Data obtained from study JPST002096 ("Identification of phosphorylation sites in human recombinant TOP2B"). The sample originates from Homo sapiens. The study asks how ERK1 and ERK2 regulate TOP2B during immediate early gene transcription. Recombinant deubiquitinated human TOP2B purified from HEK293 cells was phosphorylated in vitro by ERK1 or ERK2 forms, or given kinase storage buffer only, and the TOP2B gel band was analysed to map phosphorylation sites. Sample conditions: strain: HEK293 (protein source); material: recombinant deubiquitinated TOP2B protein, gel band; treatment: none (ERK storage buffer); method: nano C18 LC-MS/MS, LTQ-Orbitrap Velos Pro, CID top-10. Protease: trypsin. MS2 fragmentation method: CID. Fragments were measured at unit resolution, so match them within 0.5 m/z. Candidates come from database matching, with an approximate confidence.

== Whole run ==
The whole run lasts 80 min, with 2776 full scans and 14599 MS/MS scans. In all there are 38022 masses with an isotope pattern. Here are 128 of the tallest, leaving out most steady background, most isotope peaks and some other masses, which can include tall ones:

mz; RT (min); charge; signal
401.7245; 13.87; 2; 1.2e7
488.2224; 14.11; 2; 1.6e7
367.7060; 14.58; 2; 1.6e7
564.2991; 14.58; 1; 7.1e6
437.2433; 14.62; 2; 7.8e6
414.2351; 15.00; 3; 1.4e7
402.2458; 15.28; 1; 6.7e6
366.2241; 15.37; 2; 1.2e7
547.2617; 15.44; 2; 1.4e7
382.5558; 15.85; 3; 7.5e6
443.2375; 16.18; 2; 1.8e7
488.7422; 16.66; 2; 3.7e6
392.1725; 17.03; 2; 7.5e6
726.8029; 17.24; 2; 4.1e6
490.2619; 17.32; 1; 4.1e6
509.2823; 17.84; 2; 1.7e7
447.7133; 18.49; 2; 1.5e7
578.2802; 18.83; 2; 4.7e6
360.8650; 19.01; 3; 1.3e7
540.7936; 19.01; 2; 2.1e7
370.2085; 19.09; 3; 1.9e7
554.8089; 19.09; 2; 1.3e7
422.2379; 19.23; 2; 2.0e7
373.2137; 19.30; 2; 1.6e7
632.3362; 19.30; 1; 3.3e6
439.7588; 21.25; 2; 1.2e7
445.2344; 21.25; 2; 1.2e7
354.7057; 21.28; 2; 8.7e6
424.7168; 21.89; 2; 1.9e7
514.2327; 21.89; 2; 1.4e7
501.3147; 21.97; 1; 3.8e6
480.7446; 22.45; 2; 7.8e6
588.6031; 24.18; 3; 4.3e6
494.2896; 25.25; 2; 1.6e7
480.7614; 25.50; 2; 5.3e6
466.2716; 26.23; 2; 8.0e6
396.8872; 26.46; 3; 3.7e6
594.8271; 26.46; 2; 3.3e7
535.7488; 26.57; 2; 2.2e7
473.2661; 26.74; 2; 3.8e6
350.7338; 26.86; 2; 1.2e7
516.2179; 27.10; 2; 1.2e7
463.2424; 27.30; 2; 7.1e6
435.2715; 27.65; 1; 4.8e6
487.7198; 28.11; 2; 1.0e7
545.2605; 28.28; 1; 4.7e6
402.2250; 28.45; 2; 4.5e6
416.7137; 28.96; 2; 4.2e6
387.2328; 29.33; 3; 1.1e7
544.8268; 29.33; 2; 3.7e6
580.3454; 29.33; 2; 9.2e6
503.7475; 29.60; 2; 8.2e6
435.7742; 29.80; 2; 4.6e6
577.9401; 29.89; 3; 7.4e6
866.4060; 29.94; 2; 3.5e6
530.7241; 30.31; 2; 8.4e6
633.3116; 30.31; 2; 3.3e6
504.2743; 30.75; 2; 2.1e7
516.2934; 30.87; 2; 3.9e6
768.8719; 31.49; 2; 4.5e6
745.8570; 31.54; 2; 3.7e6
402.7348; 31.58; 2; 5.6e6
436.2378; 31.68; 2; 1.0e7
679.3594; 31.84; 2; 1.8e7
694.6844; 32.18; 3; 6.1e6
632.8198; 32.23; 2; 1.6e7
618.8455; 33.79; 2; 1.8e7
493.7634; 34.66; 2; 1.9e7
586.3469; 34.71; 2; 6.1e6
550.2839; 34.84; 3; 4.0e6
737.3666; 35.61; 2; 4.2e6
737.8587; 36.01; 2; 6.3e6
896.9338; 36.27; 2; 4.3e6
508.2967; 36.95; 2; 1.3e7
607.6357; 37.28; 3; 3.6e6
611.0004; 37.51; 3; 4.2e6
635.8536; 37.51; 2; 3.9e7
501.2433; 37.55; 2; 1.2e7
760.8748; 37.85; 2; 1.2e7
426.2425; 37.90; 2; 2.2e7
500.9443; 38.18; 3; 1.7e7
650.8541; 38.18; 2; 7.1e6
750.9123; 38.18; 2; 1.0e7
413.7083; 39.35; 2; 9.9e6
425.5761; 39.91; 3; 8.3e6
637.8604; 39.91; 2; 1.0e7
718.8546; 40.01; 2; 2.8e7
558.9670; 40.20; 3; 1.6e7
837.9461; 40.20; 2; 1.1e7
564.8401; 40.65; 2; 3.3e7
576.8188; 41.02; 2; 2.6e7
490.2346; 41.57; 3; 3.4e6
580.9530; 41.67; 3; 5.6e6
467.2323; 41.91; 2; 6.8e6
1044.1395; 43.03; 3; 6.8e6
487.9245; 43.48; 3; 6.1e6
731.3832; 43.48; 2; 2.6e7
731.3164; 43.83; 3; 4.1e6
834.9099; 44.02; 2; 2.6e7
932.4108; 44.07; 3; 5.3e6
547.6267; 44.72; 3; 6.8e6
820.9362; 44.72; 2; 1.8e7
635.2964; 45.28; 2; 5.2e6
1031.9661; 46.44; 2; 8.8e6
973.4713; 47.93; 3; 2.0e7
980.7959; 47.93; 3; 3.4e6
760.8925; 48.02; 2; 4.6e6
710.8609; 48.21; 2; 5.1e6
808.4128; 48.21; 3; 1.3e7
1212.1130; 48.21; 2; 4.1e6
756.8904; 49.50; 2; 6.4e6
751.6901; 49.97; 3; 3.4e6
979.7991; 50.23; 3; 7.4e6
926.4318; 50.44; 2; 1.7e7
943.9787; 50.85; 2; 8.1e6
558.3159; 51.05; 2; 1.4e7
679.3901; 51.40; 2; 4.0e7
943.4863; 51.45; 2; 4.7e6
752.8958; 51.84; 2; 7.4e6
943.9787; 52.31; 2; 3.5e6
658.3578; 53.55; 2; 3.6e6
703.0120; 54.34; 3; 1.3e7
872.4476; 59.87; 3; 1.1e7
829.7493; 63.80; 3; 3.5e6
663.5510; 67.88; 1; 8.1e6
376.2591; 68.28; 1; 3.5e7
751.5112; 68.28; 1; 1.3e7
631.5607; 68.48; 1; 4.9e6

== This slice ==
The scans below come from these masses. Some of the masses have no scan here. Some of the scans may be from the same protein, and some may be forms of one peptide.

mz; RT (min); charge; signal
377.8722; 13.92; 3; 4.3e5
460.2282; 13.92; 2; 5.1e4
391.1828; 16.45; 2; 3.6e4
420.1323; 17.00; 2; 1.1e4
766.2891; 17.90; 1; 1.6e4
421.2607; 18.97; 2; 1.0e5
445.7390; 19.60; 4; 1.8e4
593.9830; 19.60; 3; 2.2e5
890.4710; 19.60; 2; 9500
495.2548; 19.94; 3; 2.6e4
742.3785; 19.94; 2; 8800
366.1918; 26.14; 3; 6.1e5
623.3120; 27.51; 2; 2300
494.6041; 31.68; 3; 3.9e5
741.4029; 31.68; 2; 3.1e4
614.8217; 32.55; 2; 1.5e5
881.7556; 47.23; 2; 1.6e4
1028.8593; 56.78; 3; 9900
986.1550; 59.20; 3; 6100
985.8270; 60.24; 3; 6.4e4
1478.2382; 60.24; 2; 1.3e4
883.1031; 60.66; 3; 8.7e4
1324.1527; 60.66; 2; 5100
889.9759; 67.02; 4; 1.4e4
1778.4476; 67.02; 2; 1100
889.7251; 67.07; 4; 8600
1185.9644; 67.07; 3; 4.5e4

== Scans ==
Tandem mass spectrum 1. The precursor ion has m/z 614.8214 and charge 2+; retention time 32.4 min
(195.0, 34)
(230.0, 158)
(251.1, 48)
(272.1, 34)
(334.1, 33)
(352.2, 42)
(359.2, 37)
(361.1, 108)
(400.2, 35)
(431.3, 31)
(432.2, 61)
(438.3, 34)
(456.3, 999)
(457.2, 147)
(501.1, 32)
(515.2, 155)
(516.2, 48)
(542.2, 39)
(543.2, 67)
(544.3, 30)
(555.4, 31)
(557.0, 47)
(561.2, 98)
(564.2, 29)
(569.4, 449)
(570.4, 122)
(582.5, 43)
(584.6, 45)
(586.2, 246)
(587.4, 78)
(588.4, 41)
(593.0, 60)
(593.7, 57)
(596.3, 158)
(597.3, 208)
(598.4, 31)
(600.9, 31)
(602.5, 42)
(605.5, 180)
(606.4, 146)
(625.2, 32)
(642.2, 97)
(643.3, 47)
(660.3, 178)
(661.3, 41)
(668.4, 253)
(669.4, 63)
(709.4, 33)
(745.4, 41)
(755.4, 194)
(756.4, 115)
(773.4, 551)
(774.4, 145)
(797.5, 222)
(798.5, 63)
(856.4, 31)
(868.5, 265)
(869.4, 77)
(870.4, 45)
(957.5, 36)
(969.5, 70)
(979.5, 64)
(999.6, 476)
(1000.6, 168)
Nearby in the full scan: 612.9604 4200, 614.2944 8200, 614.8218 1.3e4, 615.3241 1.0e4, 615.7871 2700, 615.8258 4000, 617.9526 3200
Possible identities:
#1 TQMAEVLPSPR (confidence 99%)
Source protein: DNA topoisomerase 2-alpha (TOP2A, P11388)
Assignments: 272.1 is y2, 359.2 is y3, 456.3 is y4, 569.4 is y5, 668.4 is y6, 797.5 is y7, 868.5 is y8, 999.6 is y9, 230.0 is b2, 361.1 is b3, 432.2 is b4, 561.2 is b5, 660.3 is b6, 773.4 is b7, 957.5 is b9, 438.3 is y4-H2O, 543.2 is b5-H2O, 642.2 is b6-H2O, 755.4 is b7-H2O, 745.4 is a7, 457.2 is y4 isotope, 570.4 is y5 isotope, 661.3 is b6 isotope, 669.4 is y6 isotope, 774.4 is b7 isotope, 798.5 is y7 isotope, 869.4 is y8 isotope, 1000.6 is y9 isotope

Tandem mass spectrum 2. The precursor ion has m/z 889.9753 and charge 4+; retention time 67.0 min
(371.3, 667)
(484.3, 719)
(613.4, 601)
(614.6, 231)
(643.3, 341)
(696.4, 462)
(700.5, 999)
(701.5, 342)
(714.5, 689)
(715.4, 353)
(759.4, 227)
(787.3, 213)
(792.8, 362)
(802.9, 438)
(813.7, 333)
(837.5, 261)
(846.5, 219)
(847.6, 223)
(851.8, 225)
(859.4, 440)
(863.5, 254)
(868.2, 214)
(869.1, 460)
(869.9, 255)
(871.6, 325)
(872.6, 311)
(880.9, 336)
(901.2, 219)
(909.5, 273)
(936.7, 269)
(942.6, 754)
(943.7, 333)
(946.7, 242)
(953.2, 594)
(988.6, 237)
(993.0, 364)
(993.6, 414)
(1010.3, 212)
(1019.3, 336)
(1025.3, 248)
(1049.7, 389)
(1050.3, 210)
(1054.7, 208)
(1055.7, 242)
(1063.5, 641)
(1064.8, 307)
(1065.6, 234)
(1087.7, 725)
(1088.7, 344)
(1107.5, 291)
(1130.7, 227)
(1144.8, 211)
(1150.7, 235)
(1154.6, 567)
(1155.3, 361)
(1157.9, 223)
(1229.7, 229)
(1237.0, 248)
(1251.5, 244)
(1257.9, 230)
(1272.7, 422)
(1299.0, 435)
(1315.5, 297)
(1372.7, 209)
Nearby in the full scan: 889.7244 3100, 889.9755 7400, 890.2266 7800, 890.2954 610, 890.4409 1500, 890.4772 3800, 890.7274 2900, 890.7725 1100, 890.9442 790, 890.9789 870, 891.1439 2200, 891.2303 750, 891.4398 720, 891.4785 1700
Possible identities:
#1 GTIEELAPN(deam)QYVISGEVAILNSTTIEISELPVR (confidence 50%)
#2 GTIEELAPNQ(deam)YVISGEVAILNSTTIEISELPVR (confidence 35%)
Source protein: DNA topoisomerase 2-alpha (TOP2A, P11388), if the peptide is right
Assignments for the first candidate: 371.3 is y3, 484.3 is y4, 613.4 is y5, 700.5 is y6, 813.7 is y7, 942.6 is y8, 1055.7 is y9, 1257.9 is y11, 993.0 is y18++, 1064.8 is y20++, 643.3 is b6, 714.5 is b7, 1054.7 is b10, 851.8 is b16++, 993.6 is b19++, 1050.3 is b20++, 1107.5 is b21++, 1150.7 is b22++, 1251.5 is b24++, 1372.7 is b26++, 696.4 is b7-H2O, 909.5 is b9-NH3, 701.5 is y6 isotope, 715.4 is b7 isotope, 943.7 is y8 isotope

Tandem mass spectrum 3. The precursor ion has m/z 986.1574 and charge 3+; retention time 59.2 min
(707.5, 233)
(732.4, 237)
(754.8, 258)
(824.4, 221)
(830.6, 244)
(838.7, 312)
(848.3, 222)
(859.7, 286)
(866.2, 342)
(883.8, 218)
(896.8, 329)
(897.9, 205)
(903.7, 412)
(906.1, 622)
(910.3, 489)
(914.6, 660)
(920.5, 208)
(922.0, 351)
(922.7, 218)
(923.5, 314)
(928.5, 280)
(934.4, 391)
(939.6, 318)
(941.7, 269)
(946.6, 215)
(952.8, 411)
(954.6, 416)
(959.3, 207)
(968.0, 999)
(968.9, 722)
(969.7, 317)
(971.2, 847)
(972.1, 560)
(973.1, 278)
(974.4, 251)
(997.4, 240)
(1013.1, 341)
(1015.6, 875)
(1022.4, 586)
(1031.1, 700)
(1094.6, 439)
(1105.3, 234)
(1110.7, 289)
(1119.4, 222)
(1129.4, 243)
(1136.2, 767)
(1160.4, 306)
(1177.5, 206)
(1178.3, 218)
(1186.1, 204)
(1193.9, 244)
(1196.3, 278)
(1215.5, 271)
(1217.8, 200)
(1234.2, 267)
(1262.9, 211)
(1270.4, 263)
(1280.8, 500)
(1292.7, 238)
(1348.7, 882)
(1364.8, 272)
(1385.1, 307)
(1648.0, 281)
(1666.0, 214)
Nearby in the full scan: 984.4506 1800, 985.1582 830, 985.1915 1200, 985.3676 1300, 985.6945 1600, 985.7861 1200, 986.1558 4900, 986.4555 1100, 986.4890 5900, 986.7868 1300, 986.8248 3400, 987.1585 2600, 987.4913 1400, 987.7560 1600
Possible identities:
#1 LLGLPEDYLYGQTTTYLTYN(deam)DFINK (confidence 65%)
#2 LLGLPEDYLYGQTTTYLTYNDFIN(deam)K (confidence 20%)
Source protein: DNA topoisomerase 2-alpha (TOP2A, P11388)
Assignments for the first candidate: 914.6 is y7, 1015.6 is y8, 1280.8 is y21++, 1177.5 is b10, 732.4 is b13++, 1666.0 is b15, 1022.4 is b18++, 1348.7 is b23++, 824.4 is b15-H2O++, 906.1 is b16-H2O++, 1013.1 is b18-H2O++, 1094.6 is b19-H2O++

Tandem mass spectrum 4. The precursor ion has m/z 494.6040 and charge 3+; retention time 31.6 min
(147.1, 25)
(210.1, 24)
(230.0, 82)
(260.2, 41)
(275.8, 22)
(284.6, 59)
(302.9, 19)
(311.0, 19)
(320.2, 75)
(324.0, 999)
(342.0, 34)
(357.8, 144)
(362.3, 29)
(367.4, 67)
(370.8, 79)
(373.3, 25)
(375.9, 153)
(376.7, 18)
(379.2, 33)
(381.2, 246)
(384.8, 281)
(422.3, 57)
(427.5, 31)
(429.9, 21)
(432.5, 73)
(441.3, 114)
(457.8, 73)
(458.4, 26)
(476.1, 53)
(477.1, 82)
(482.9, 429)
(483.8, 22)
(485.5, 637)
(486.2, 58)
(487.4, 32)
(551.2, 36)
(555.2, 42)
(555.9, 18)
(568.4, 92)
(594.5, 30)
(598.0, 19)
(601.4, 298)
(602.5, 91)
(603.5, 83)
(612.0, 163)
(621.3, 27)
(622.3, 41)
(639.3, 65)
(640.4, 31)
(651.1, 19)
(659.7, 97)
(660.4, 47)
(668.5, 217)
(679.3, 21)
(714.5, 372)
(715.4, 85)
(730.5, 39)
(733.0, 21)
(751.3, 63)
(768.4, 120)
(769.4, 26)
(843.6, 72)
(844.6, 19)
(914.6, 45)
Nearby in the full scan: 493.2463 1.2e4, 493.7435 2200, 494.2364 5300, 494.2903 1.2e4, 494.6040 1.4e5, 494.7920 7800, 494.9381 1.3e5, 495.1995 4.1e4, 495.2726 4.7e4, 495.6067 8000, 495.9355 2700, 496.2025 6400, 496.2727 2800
Possible identities:
#1 GIM(ox)AYSLEDLLLK (confidence 85%)
Source protein: Lipid transferase CIDEC (CIDEC, Q96AQ7)
Assignments: 147.1 is y1, 260.2 is y2, 373.3 is y3, 601.4 is y5, 730.5 is y6, 843.6 is y7, 422.3 is y7++, 639.3 is b6, 320.2 is b6++, 441.3 is b8++, 612.0 is b11++, 668.5 is b12++, 659.7 is b12-H2O++ or b12-NH3++, 602.5 is y5 isotope, 640.4 is b6 isotope, 844.6 is y7 isotope

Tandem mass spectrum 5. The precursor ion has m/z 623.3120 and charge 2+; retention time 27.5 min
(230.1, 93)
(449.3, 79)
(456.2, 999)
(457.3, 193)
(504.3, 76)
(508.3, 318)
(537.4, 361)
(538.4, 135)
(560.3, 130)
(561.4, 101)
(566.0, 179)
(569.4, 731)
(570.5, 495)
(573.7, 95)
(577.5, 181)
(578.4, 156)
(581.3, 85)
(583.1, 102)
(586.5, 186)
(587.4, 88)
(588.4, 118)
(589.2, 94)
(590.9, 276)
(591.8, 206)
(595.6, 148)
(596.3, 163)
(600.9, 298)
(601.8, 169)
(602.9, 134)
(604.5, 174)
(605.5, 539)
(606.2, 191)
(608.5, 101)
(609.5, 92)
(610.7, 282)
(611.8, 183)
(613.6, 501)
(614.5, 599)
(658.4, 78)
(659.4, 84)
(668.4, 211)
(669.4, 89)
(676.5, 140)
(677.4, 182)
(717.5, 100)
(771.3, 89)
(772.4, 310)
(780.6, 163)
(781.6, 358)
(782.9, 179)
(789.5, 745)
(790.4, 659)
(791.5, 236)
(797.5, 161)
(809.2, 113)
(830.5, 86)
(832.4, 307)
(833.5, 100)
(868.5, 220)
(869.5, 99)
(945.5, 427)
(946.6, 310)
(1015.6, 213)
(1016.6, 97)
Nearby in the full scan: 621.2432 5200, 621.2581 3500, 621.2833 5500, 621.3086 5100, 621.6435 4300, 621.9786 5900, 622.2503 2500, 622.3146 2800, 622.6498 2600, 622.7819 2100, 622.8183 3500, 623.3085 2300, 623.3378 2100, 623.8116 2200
Compared with scan 1, the neutral mass is about 16.98 Da heavier. Recurring here: that scan's y4, y5, y6, y7 and y8. Moved by the same mass: scan 1's b4 to 449.3, b6 to 677.4.
Possible identities:
#1 TQ(deam)M(ox)AEVLPSPR (confidence 90%)
#2 TQM(ox)AEVLPSPR selected as M+1 (confidence 5%)
Source protein: DNA topoisomerase 2-alpha (TOP2A, P11388)
Assignments for the first candidate: 456.2 is y4, 569.4 is y5, 668.4 is y6, 797.5 is y7, 868.5 is y8, 1015.6 is y9, 508.3 is y9++, 449.3 is b4, 677.4 is b6, 560.3 is b5-H2O, 659.4 is b6-H2O, 772.4 is b7-H2O, 614.5 is precursor-H2O++, 457.3 is y4 isotope, 669.4 is y6 isotope, 869.5 is y8 isotope, 1016.6 is y9 isotope

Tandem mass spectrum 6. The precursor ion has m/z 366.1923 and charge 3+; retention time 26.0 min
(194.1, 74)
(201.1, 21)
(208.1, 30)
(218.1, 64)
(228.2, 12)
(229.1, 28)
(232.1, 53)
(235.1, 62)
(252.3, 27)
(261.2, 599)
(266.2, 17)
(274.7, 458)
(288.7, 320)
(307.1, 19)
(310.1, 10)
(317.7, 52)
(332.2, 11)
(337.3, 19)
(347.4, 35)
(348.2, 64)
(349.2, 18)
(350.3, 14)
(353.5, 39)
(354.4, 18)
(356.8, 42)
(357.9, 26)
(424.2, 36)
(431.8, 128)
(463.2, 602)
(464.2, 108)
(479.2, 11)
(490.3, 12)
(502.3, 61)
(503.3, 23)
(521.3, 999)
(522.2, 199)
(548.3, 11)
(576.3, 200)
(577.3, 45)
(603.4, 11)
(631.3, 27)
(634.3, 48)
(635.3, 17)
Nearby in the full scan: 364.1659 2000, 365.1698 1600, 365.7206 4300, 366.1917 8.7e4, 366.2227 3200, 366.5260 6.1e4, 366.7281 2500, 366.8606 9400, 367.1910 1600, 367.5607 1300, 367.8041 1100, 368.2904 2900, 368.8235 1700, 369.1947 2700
Possible identities:
#1 SFLDLALSCK (confidence 85%)
Source protein: Phospholipid-transporting ATPase IB (ATP8A2, Q9NTI2)
Assignments: 521.3 is y5, 261.2 is y5++, 634.3 is y6, 317.7 is y6++, 431.8 is y8++, 235.1 is b2, 348.2 is b3, 463.2 is b4, 576.3 is b5, 288.7 is b5++, 424.2 is b8++, 464.2 is b4 isotope, 522.2 is y5 isotope, 577.3 is b5 isotope, 635.3 is y6 isotope

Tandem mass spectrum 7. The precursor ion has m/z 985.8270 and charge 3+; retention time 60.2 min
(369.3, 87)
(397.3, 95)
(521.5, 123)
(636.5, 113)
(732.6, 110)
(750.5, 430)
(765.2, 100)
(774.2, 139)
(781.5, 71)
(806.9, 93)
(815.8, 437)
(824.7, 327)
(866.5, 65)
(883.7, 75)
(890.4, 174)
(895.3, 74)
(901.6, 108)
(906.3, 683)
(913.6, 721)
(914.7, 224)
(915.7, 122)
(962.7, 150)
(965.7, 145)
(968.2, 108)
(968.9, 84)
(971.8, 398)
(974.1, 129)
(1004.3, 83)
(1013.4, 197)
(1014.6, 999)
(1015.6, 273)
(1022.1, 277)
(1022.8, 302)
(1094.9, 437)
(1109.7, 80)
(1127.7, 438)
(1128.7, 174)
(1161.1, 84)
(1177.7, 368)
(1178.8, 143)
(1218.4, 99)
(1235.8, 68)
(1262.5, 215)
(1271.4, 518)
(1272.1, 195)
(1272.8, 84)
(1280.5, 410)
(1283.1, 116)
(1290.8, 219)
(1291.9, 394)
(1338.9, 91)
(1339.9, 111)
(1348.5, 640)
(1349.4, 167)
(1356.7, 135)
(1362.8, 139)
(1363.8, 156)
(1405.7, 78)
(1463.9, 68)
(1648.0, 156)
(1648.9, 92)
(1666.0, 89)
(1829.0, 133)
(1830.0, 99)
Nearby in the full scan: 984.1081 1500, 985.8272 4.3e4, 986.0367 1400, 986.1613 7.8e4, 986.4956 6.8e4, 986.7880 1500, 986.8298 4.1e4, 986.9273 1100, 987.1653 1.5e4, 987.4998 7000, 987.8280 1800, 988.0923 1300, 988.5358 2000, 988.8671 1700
Possible identities:
#1 LLGLPEDYLYGQTTTYLTYNDFINK (confidence 99%)
Source protein: DNA topoisomerase 2-alpha (TOP2A, P11388)
Assignments: 521.5 is y4, 636.5 is y5, 750.5 is y6, 913.6 is y7, 1127.7 is y9, 1290.8 is y10, 1280.5 is y21++, 397.3 is b4, 901.6 is b8, 1177.7 is b10, 1362.8 is b12, 1463.9 is b13, 732.6 is b13++, 1666.0 is b15, 1829.0 is b16, 1022.1 is b18++, 1218.4 is b21++, 1291.9 is b22++, 1348.5 is b23++, 1405.7 is b24++, 1271.4 is y21-H2O++, 883.7 is b8-H2O, 1648.0 is b15-H2O, 824.7 is b15-H2O++, 906.3 is b16-H2O++, 1013.4 is b18-H2O++, 1094.9 is b19-H2O++, 962.7 is b17-H2O++ or y16-H2O++, 971.8 is b17++ or y16++, 1014.6 is y8 or b9, 1109.7 is y18++ or y9-H2O, 914.7 is y7 isotope, 1128.7 is y9 isotope, 1178.8 is b10 isotope, 1648.9 is b15-H2O isotope, 1830.0 is b16 isotope

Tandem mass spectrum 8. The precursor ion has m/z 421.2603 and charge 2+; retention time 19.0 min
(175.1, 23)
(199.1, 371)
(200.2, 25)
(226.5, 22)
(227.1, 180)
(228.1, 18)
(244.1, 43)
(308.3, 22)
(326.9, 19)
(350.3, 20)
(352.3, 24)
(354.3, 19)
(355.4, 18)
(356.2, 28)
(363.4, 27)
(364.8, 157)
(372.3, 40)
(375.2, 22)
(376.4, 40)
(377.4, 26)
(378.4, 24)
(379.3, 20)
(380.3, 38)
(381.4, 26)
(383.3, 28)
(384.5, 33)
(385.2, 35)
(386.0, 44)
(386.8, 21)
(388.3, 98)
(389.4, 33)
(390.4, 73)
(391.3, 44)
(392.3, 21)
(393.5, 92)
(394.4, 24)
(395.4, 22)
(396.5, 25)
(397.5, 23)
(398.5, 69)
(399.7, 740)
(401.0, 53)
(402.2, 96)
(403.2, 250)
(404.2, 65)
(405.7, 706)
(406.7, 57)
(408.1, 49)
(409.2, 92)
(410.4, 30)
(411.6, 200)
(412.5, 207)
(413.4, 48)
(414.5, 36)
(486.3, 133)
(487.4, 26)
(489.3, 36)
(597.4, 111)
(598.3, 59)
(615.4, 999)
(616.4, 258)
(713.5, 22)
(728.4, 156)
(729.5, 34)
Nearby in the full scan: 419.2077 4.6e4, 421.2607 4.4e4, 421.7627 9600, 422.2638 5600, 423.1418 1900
Possible identities:
#1 IIENKPK (confidence 98%)
Source protein: DNA topoisomerase 2-alpha (TOP2A, P11388)
Assignments: 244.1 is y2, 372.3 is y3, 486.3 is y4, 615.4 is y5, 728.4 is y6, 364.8 is y6++, 227.1 is b2, 356.2 is b3, 354.3 is y3-H2O, 597.4 is y5-H2O, 199.1 is a2, 412.5 is precursor-H2O++, 487.4 is y4 isotope, 616.4 is y5 isotope, 729.5 is y6 isotope

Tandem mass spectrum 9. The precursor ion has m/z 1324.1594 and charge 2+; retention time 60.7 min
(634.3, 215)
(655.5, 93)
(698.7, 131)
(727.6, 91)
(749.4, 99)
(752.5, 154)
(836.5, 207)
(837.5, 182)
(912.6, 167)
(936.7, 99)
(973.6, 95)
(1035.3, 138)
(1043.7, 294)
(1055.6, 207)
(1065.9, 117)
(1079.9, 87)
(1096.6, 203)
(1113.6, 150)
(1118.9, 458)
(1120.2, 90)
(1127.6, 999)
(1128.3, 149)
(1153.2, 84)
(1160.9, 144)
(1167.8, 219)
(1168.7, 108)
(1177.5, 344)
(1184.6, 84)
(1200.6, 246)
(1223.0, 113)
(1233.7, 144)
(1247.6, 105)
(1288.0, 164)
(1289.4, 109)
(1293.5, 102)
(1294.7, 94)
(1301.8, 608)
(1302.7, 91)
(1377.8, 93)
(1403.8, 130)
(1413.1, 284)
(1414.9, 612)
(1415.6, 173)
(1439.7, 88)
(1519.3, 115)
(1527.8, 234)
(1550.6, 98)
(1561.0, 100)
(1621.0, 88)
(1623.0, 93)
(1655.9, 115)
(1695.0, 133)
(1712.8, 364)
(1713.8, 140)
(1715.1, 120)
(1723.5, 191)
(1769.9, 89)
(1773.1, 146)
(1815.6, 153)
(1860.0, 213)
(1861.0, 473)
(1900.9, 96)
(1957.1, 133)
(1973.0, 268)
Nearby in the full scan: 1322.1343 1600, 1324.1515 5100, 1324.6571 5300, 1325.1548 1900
Possible identities:
#1 MYVPALIFGQLLTSSNYDDDEKK (confidence 90%)
Source protein: DNA topoisomerase 2-alpha (TOP2A, P11388)
Assignments: 634.3 is y5, 749.4 is y6, 912.6 is y7, 1113.6 is y9, 1200.6 is y10, 1301.8 is y11, 1414.9 is y12, 1527.8 is y13, 1655.9 is y14, 1712.8 is y15, 1860.0 is y16, 1973.0 is y17, 1043.7 is y18++, 1127.6 is y20++, 1177.5 is y21++, 1233.7 is b11, 1096.6 is y9-NH3, 1118.9 is y20-H2O++, 1302.7 is y11 isotope, 1713.8 is y15 isotope

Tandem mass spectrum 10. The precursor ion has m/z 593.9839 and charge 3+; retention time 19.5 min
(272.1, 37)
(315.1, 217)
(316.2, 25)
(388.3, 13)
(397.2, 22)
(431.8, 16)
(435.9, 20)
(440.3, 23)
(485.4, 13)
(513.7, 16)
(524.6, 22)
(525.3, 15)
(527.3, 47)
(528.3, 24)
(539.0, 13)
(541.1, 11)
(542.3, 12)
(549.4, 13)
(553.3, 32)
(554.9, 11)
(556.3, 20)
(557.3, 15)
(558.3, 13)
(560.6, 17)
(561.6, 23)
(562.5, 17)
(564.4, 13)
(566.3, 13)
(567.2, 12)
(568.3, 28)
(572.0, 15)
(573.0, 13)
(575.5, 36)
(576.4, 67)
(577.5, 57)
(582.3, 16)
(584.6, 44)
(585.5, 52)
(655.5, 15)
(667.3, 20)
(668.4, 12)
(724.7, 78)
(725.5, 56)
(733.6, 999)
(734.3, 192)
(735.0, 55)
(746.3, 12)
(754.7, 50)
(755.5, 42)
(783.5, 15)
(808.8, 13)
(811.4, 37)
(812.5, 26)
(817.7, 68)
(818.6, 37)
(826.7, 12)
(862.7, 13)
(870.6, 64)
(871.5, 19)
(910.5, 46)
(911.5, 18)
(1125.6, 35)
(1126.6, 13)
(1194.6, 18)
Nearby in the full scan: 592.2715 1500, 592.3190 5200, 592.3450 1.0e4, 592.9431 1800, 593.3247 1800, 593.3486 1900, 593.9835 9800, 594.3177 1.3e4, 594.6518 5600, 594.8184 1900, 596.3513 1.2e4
Possible identities:
#1 RDPALNSGVSQKPDPAK (confidence 99%)
Source protein: DNA topoisomerase 2-alpha (TOP2A, P11388)
Assignments: 315.1 is y3, 527.3 is y5, 870.6 is y8, 435.9 is y8++, 272.1 is b2, 440.3 is b4, 553.3 is b5, 811.4 is b8, 910.5 is b9, 1125.6 is b11, 733.6 is b14++, 817.7 is b16++, 871.5 is y8 isotope, 911.5 is b9 isotope, 1126.6 is b11 isotope

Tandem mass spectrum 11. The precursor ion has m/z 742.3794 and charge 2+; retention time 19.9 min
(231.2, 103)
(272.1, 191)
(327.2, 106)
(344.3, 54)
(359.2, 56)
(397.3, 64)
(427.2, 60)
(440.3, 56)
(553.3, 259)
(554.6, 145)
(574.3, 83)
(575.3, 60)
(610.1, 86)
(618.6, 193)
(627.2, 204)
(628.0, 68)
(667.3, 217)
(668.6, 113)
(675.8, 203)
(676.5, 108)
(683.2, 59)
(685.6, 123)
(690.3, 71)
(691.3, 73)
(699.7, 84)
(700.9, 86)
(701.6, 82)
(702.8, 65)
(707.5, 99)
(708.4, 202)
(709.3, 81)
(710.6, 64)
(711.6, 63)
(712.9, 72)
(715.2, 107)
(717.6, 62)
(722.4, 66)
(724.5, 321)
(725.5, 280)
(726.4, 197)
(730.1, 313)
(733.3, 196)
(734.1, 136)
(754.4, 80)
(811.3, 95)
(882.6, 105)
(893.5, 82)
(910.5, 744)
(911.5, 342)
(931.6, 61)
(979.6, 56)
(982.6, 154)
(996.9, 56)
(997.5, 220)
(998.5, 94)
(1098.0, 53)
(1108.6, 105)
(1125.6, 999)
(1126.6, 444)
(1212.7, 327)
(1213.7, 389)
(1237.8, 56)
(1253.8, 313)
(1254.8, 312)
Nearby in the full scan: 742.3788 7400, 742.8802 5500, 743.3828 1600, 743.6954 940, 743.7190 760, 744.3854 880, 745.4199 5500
Relative to scan 10, this peptide measures about 296.19 Da lighter. The peaks in common include that scan's b2, b4, b5, b8, b9 and b11. Moved by the same mass: scan 10's y5 to 231.2 (y2 here), y8 to 574.3 (y5 here).
Possible identities:
#1 RDPALNSGVSQKPD (confidence 99%)
Source protein: DNA topoisomerase 2-alpha (TOP2A, P11388)
Assignments: 231.2 is y2, 359.2 is y3, 574.3 is y5, 730.1 is y7, 931.6 is y9, 1212.7 is y12, 272.1 is b2, 440.3 is b4, 553.3 is b5, 667.3 is b6, 754.4 is b7, 811.3 is b8, 910.5 is b9, 997.5 is b10, 1125.6 is b11, 1253.8 is b12, 893.5 is b9-NH3, 979.6 is b10-H2O, 1108.6 is b11-NH3, 733.3 is precursor-H2O++, 911.5 is b9 isotope, 998.5 is b10 isotope, 1126.6 is b11 isotope

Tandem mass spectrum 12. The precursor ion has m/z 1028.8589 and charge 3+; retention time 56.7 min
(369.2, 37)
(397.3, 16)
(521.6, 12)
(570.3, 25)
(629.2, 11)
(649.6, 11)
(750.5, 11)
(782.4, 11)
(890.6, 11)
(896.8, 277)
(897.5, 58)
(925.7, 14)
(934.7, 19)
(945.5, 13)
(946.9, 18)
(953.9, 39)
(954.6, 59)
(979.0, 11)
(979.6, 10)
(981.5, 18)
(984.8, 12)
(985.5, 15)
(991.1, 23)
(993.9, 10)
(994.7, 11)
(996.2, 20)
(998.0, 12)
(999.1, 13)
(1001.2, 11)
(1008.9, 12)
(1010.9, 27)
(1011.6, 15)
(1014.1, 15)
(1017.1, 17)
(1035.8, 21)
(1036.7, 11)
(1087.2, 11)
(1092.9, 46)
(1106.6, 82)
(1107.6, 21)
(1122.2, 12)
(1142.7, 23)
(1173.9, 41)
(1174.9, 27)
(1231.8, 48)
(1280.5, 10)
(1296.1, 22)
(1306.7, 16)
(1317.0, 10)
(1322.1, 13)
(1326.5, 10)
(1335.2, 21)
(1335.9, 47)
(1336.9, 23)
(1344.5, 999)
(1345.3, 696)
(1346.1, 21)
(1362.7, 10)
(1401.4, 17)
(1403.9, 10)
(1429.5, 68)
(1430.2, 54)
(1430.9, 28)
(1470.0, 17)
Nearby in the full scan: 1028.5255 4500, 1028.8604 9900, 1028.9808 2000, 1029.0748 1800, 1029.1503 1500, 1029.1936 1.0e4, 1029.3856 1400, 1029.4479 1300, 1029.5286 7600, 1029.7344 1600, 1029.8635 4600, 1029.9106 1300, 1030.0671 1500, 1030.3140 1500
Possible identities: unidentified

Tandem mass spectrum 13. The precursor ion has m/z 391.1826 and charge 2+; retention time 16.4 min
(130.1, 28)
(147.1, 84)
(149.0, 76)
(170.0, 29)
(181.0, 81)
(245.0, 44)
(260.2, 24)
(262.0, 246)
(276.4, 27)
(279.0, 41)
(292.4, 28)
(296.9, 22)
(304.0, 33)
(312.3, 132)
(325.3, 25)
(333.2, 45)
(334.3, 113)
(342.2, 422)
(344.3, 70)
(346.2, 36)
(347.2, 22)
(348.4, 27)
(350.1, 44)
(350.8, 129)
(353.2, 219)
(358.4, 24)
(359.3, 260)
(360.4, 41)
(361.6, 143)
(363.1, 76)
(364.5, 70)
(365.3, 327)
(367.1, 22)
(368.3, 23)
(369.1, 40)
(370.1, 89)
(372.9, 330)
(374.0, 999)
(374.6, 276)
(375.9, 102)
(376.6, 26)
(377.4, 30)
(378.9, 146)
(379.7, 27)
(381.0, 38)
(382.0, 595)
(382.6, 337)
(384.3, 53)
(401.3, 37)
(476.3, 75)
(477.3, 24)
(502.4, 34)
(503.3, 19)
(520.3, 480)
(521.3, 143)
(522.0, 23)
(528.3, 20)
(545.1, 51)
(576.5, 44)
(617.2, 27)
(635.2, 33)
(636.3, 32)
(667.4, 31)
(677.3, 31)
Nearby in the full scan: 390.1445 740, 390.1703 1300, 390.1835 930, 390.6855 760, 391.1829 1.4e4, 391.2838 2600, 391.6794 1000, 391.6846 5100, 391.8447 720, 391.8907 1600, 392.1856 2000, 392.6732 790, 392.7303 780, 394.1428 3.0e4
Possible identities:
#1 LTMACN(deam)K (confidence 65%)
Source protein: Filaggrin-2 (FLG2, Q5D862), a common contaminant, if the peptide is right
Assignments: 147.1 is y1, 262.0 is y2, 365.3 is y3, 346.2 is b3, 520.3 is b5, 635.2 is b6, 130.1 is y1-NH3, 617.2 is b6-H2O, 382.0 is precursor-H2O++, 521.3 is b5 isotope

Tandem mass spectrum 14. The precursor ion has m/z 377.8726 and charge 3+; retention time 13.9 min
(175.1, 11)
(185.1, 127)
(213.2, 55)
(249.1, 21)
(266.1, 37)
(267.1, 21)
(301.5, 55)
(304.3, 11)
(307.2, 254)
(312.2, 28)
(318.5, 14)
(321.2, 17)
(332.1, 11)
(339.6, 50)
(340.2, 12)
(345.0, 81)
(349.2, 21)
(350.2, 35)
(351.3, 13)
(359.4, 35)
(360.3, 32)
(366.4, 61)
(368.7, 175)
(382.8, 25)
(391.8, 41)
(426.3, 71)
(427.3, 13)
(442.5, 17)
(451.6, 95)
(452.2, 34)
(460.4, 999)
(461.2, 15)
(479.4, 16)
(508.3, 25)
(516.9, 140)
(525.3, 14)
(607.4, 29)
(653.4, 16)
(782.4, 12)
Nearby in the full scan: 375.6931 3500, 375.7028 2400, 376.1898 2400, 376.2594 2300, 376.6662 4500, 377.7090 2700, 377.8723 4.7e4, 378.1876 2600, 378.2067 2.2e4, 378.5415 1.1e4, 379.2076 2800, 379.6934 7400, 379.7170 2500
Possible identities:
#1 VIHEQVNHR (confidence 99%)
Source protein: DNA topoisomerase 2-alpha (TOP2A, P11388)
Assignments: 312.2 is y2, 426.3 is y3, 525.3 is y4, 653.4 is y5, 782.4 is y6, 391.8 is y6++, 460.4 is y7++, 307.2 is y7+++, 516.9 is y8++, 213.2 is b2, 350.2 is b3, 607.4 is b5, 382.8 is y6-H2O++, 185.1 is a2, 345.0 is y8+++ or b6-H2O++, 451.6 is y7-H2O++ or y7-NH3++, 427.3 is y3 isotope

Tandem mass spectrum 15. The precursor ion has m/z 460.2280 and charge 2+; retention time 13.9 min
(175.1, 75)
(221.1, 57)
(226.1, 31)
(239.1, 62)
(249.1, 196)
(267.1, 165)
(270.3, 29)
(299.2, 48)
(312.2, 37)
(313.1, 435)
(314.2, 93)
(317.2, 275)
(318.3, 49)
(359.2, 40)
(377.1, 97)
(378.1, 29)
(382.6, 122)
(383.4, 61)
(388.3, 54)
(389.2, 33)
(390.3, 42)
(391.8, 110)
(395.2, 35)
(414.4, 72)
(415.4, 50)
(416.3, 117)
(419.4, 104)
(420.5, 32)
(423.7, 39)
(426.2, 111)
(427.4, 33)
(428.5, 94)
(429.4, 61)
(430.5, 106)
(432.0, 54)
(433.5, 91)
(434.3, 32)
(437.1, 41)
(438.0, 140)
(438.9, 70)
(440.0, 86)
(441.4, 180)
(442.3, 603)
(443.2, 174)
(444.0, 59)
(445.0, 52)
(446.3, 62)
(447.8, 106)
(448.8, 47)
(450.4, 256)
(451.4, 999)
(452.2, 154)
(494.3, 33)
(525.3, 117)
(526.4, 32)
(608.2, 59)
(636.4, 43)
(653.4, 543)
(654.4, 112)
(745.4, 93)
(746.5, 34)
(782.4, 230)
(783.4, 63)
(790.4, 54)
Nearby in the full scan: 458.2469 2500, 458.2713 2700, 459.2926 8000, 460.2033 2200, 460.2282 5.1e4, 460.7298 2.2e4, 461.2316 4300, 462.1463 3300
Compared with scan 14, the neutral mass is about 212.15 Da lighter. The two peak together, so the shorter may have broken off the longer in the ion source. Recurring here: that scan's y2, y3, y4, y5, y6 and y6++. Shifted by that mass: that scan's b5 to 395.2 (b3 here).
Possible identities:
#1 HEQVNHR (confidence 99%)
Source protein: DNA topoisomerase 2-alpha (TOP2A, P11388)
Assignments: 175.1 is y1, 312.2 is y2, 426.2 is y3, 525.3 is y4, 653.4 is y5, 782.4 is y6, 391.8 is y6++, 267.1 is b2, 395.2 is b3, 494.3 is b4, 608.2 is b5, 745.4 is b6, 636.4 is y5-NH3, 249.1 is b2-H2O, 377.1 is b3-H2O, 239.1 is a2, 451.4 is precursor-H2O++, 427.4 is y3 isotope, 526.4 is y4 isotope, 654.4 is y5 isotope, 746.5 is b6 isotope, 783.4 is y6 isotope

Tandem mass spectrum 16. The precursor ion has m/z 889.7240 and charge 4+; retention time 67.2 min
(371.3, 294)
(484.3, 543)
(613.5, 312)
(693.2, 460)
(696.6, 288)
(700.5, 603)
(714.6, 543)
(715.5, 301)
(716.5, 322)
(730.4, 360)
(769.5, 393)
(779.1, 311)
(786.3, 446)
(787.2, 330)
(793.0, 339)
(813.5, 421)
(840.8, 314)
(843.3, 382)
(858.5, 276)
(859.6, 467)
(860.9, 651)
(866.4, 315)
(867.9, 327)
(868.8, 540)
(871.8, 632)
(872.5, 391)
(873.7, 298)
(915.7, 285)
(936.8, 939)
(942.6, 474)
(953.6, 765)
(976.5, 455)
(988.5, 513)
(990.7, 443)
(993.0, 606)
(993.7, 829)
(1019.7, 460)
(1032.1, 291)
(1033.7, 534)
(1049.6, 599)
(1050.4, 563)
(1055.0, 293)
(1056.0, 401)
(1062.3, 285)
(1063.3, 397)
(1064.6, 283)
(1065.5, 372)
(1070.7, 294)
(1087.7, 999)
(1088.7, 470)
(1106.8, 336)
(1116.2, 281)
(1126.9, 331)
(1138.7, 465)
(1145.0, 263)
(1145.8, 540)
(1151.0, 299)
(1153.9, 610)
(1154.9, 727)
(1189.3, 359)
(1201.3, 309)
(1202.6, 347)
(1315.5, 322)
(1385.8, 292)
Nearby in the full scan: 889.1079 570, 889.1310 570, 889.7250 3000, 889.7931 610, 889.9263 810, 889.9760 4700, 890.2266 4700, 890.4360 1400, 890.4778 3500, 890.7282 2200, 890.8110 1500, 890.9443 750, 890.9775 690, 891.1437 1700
Possible identities:
#1 GTIEELAPNQYVISGEVAILNSTTIEISELPVR (confidence 90%)
Source protein: DNA topoisomerase 2-alpha (TOP2A, P11388)
Assignments: 371.3 is y3, 484.3 is y4, 613.5 is y5, 700.5 is y6, 813.5 is y7, 942.6 is y8, 1064.6 is y20++, 714.6 is b7, 936.8 is b18++, 1049.6 is b20++, 1106.8 is b21++, 696.6 is b7-H2O, 993.0 is y18++ or b19++, 715.5 is b7 isotope

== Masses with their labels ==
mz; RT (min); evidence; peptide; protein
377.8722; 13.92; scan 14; VIHEQVNHR; TOP2A
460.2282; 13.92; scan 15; HEQVNHR; TOP2A
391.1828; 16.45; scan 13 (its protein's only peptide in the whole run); LTMACN(deam)K (uncertain); FLG2, a contaminant, if the peptide is right (rests on one peptide)
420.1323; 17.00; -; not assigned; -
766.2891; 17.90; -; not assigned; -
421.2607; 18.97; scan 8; IIENKPK; TOP2A
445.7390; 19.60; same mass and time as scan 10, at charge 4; RDPALNSGVSQKPDPAK; TOP2A
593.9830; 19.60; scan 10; RDPALNSGVSQKPDPAK; TOP2A
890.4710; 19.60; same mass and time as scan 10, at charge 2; RDPALNSGVSQKPDPAK; TOP2A
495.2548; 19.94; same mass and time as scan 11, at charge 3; RDPALNSGVSQKPD; TOP2A
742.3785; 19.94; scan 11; RDPALNSGVSQKPD; TOP2A
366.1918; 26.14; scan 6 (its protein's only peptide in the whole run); SFLDLALSCK; ATP8A2 (rests on one peptide)
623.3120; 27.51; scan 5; TQ(deam)M(ox)AEVLPSPR; TOP2A
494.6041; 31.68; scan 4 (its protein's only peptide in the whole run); GIM(ox)AYSLEDLLLK; CIDEC (rests on one peptide)
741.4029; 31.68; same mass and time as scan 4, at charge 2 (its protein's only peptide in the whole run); GIM(ox)AYSLEDLLLK; CIDEC (rests on one peptide)
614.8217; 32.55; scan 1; TQMAEVLPSPR; TOP2A
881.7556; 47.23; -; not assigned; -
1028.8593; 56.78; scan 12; not assigned; -
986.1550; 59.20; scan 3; LLGLPEDYLYGQTTTYLTYN(deam)DFINK (site uncertain); TOP2A
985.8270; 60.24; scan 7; LLGLPEDYLYGQTTTYLTYNDFINK; TOP2A
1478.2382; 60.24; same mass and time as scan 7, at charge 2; LLGLPEDYLYGQTTTYLTYNDFINK; TOP2A
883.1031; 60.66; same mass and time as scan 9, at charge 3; MYVPALIFGQLLTSSNYDDDEKK; TOP2A
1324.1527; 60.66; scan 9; MYVPALIFGQLLTSSNYDDDEKK; TOP2A
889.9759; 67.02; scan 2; GTIEELAPN(deam)QYVISGEVAILNSTTIEISELPVR (only a guess); TOP2A, if the peptide is right
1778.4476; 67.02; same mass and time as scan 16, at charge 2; GTIEELAPNQYVISGEVAILNSTTIEISELPVR; TOP2A
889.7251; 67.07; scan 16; GTIEELAPNQYVISGEVAILNSTTIEISELPVR; TOP2A
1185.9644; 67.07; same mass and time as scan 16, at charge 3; GTIEELAPNQYVISGEVAILNSTTIEISELPVR; TOP2A

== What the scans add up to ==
- Scans 1, 3, 5, 7, 8, 9, 10, 11, 14, 15 and 16: 9 peptides of DNA topoisomerase 2-alpha (TOP2A, P11388). These scans cover residues 135-157, 288-296, 677-701, 897-929, 1064-1070, 1205-1215 and 1443-1459 of its 1531 residues. Scan 2 may belong here too.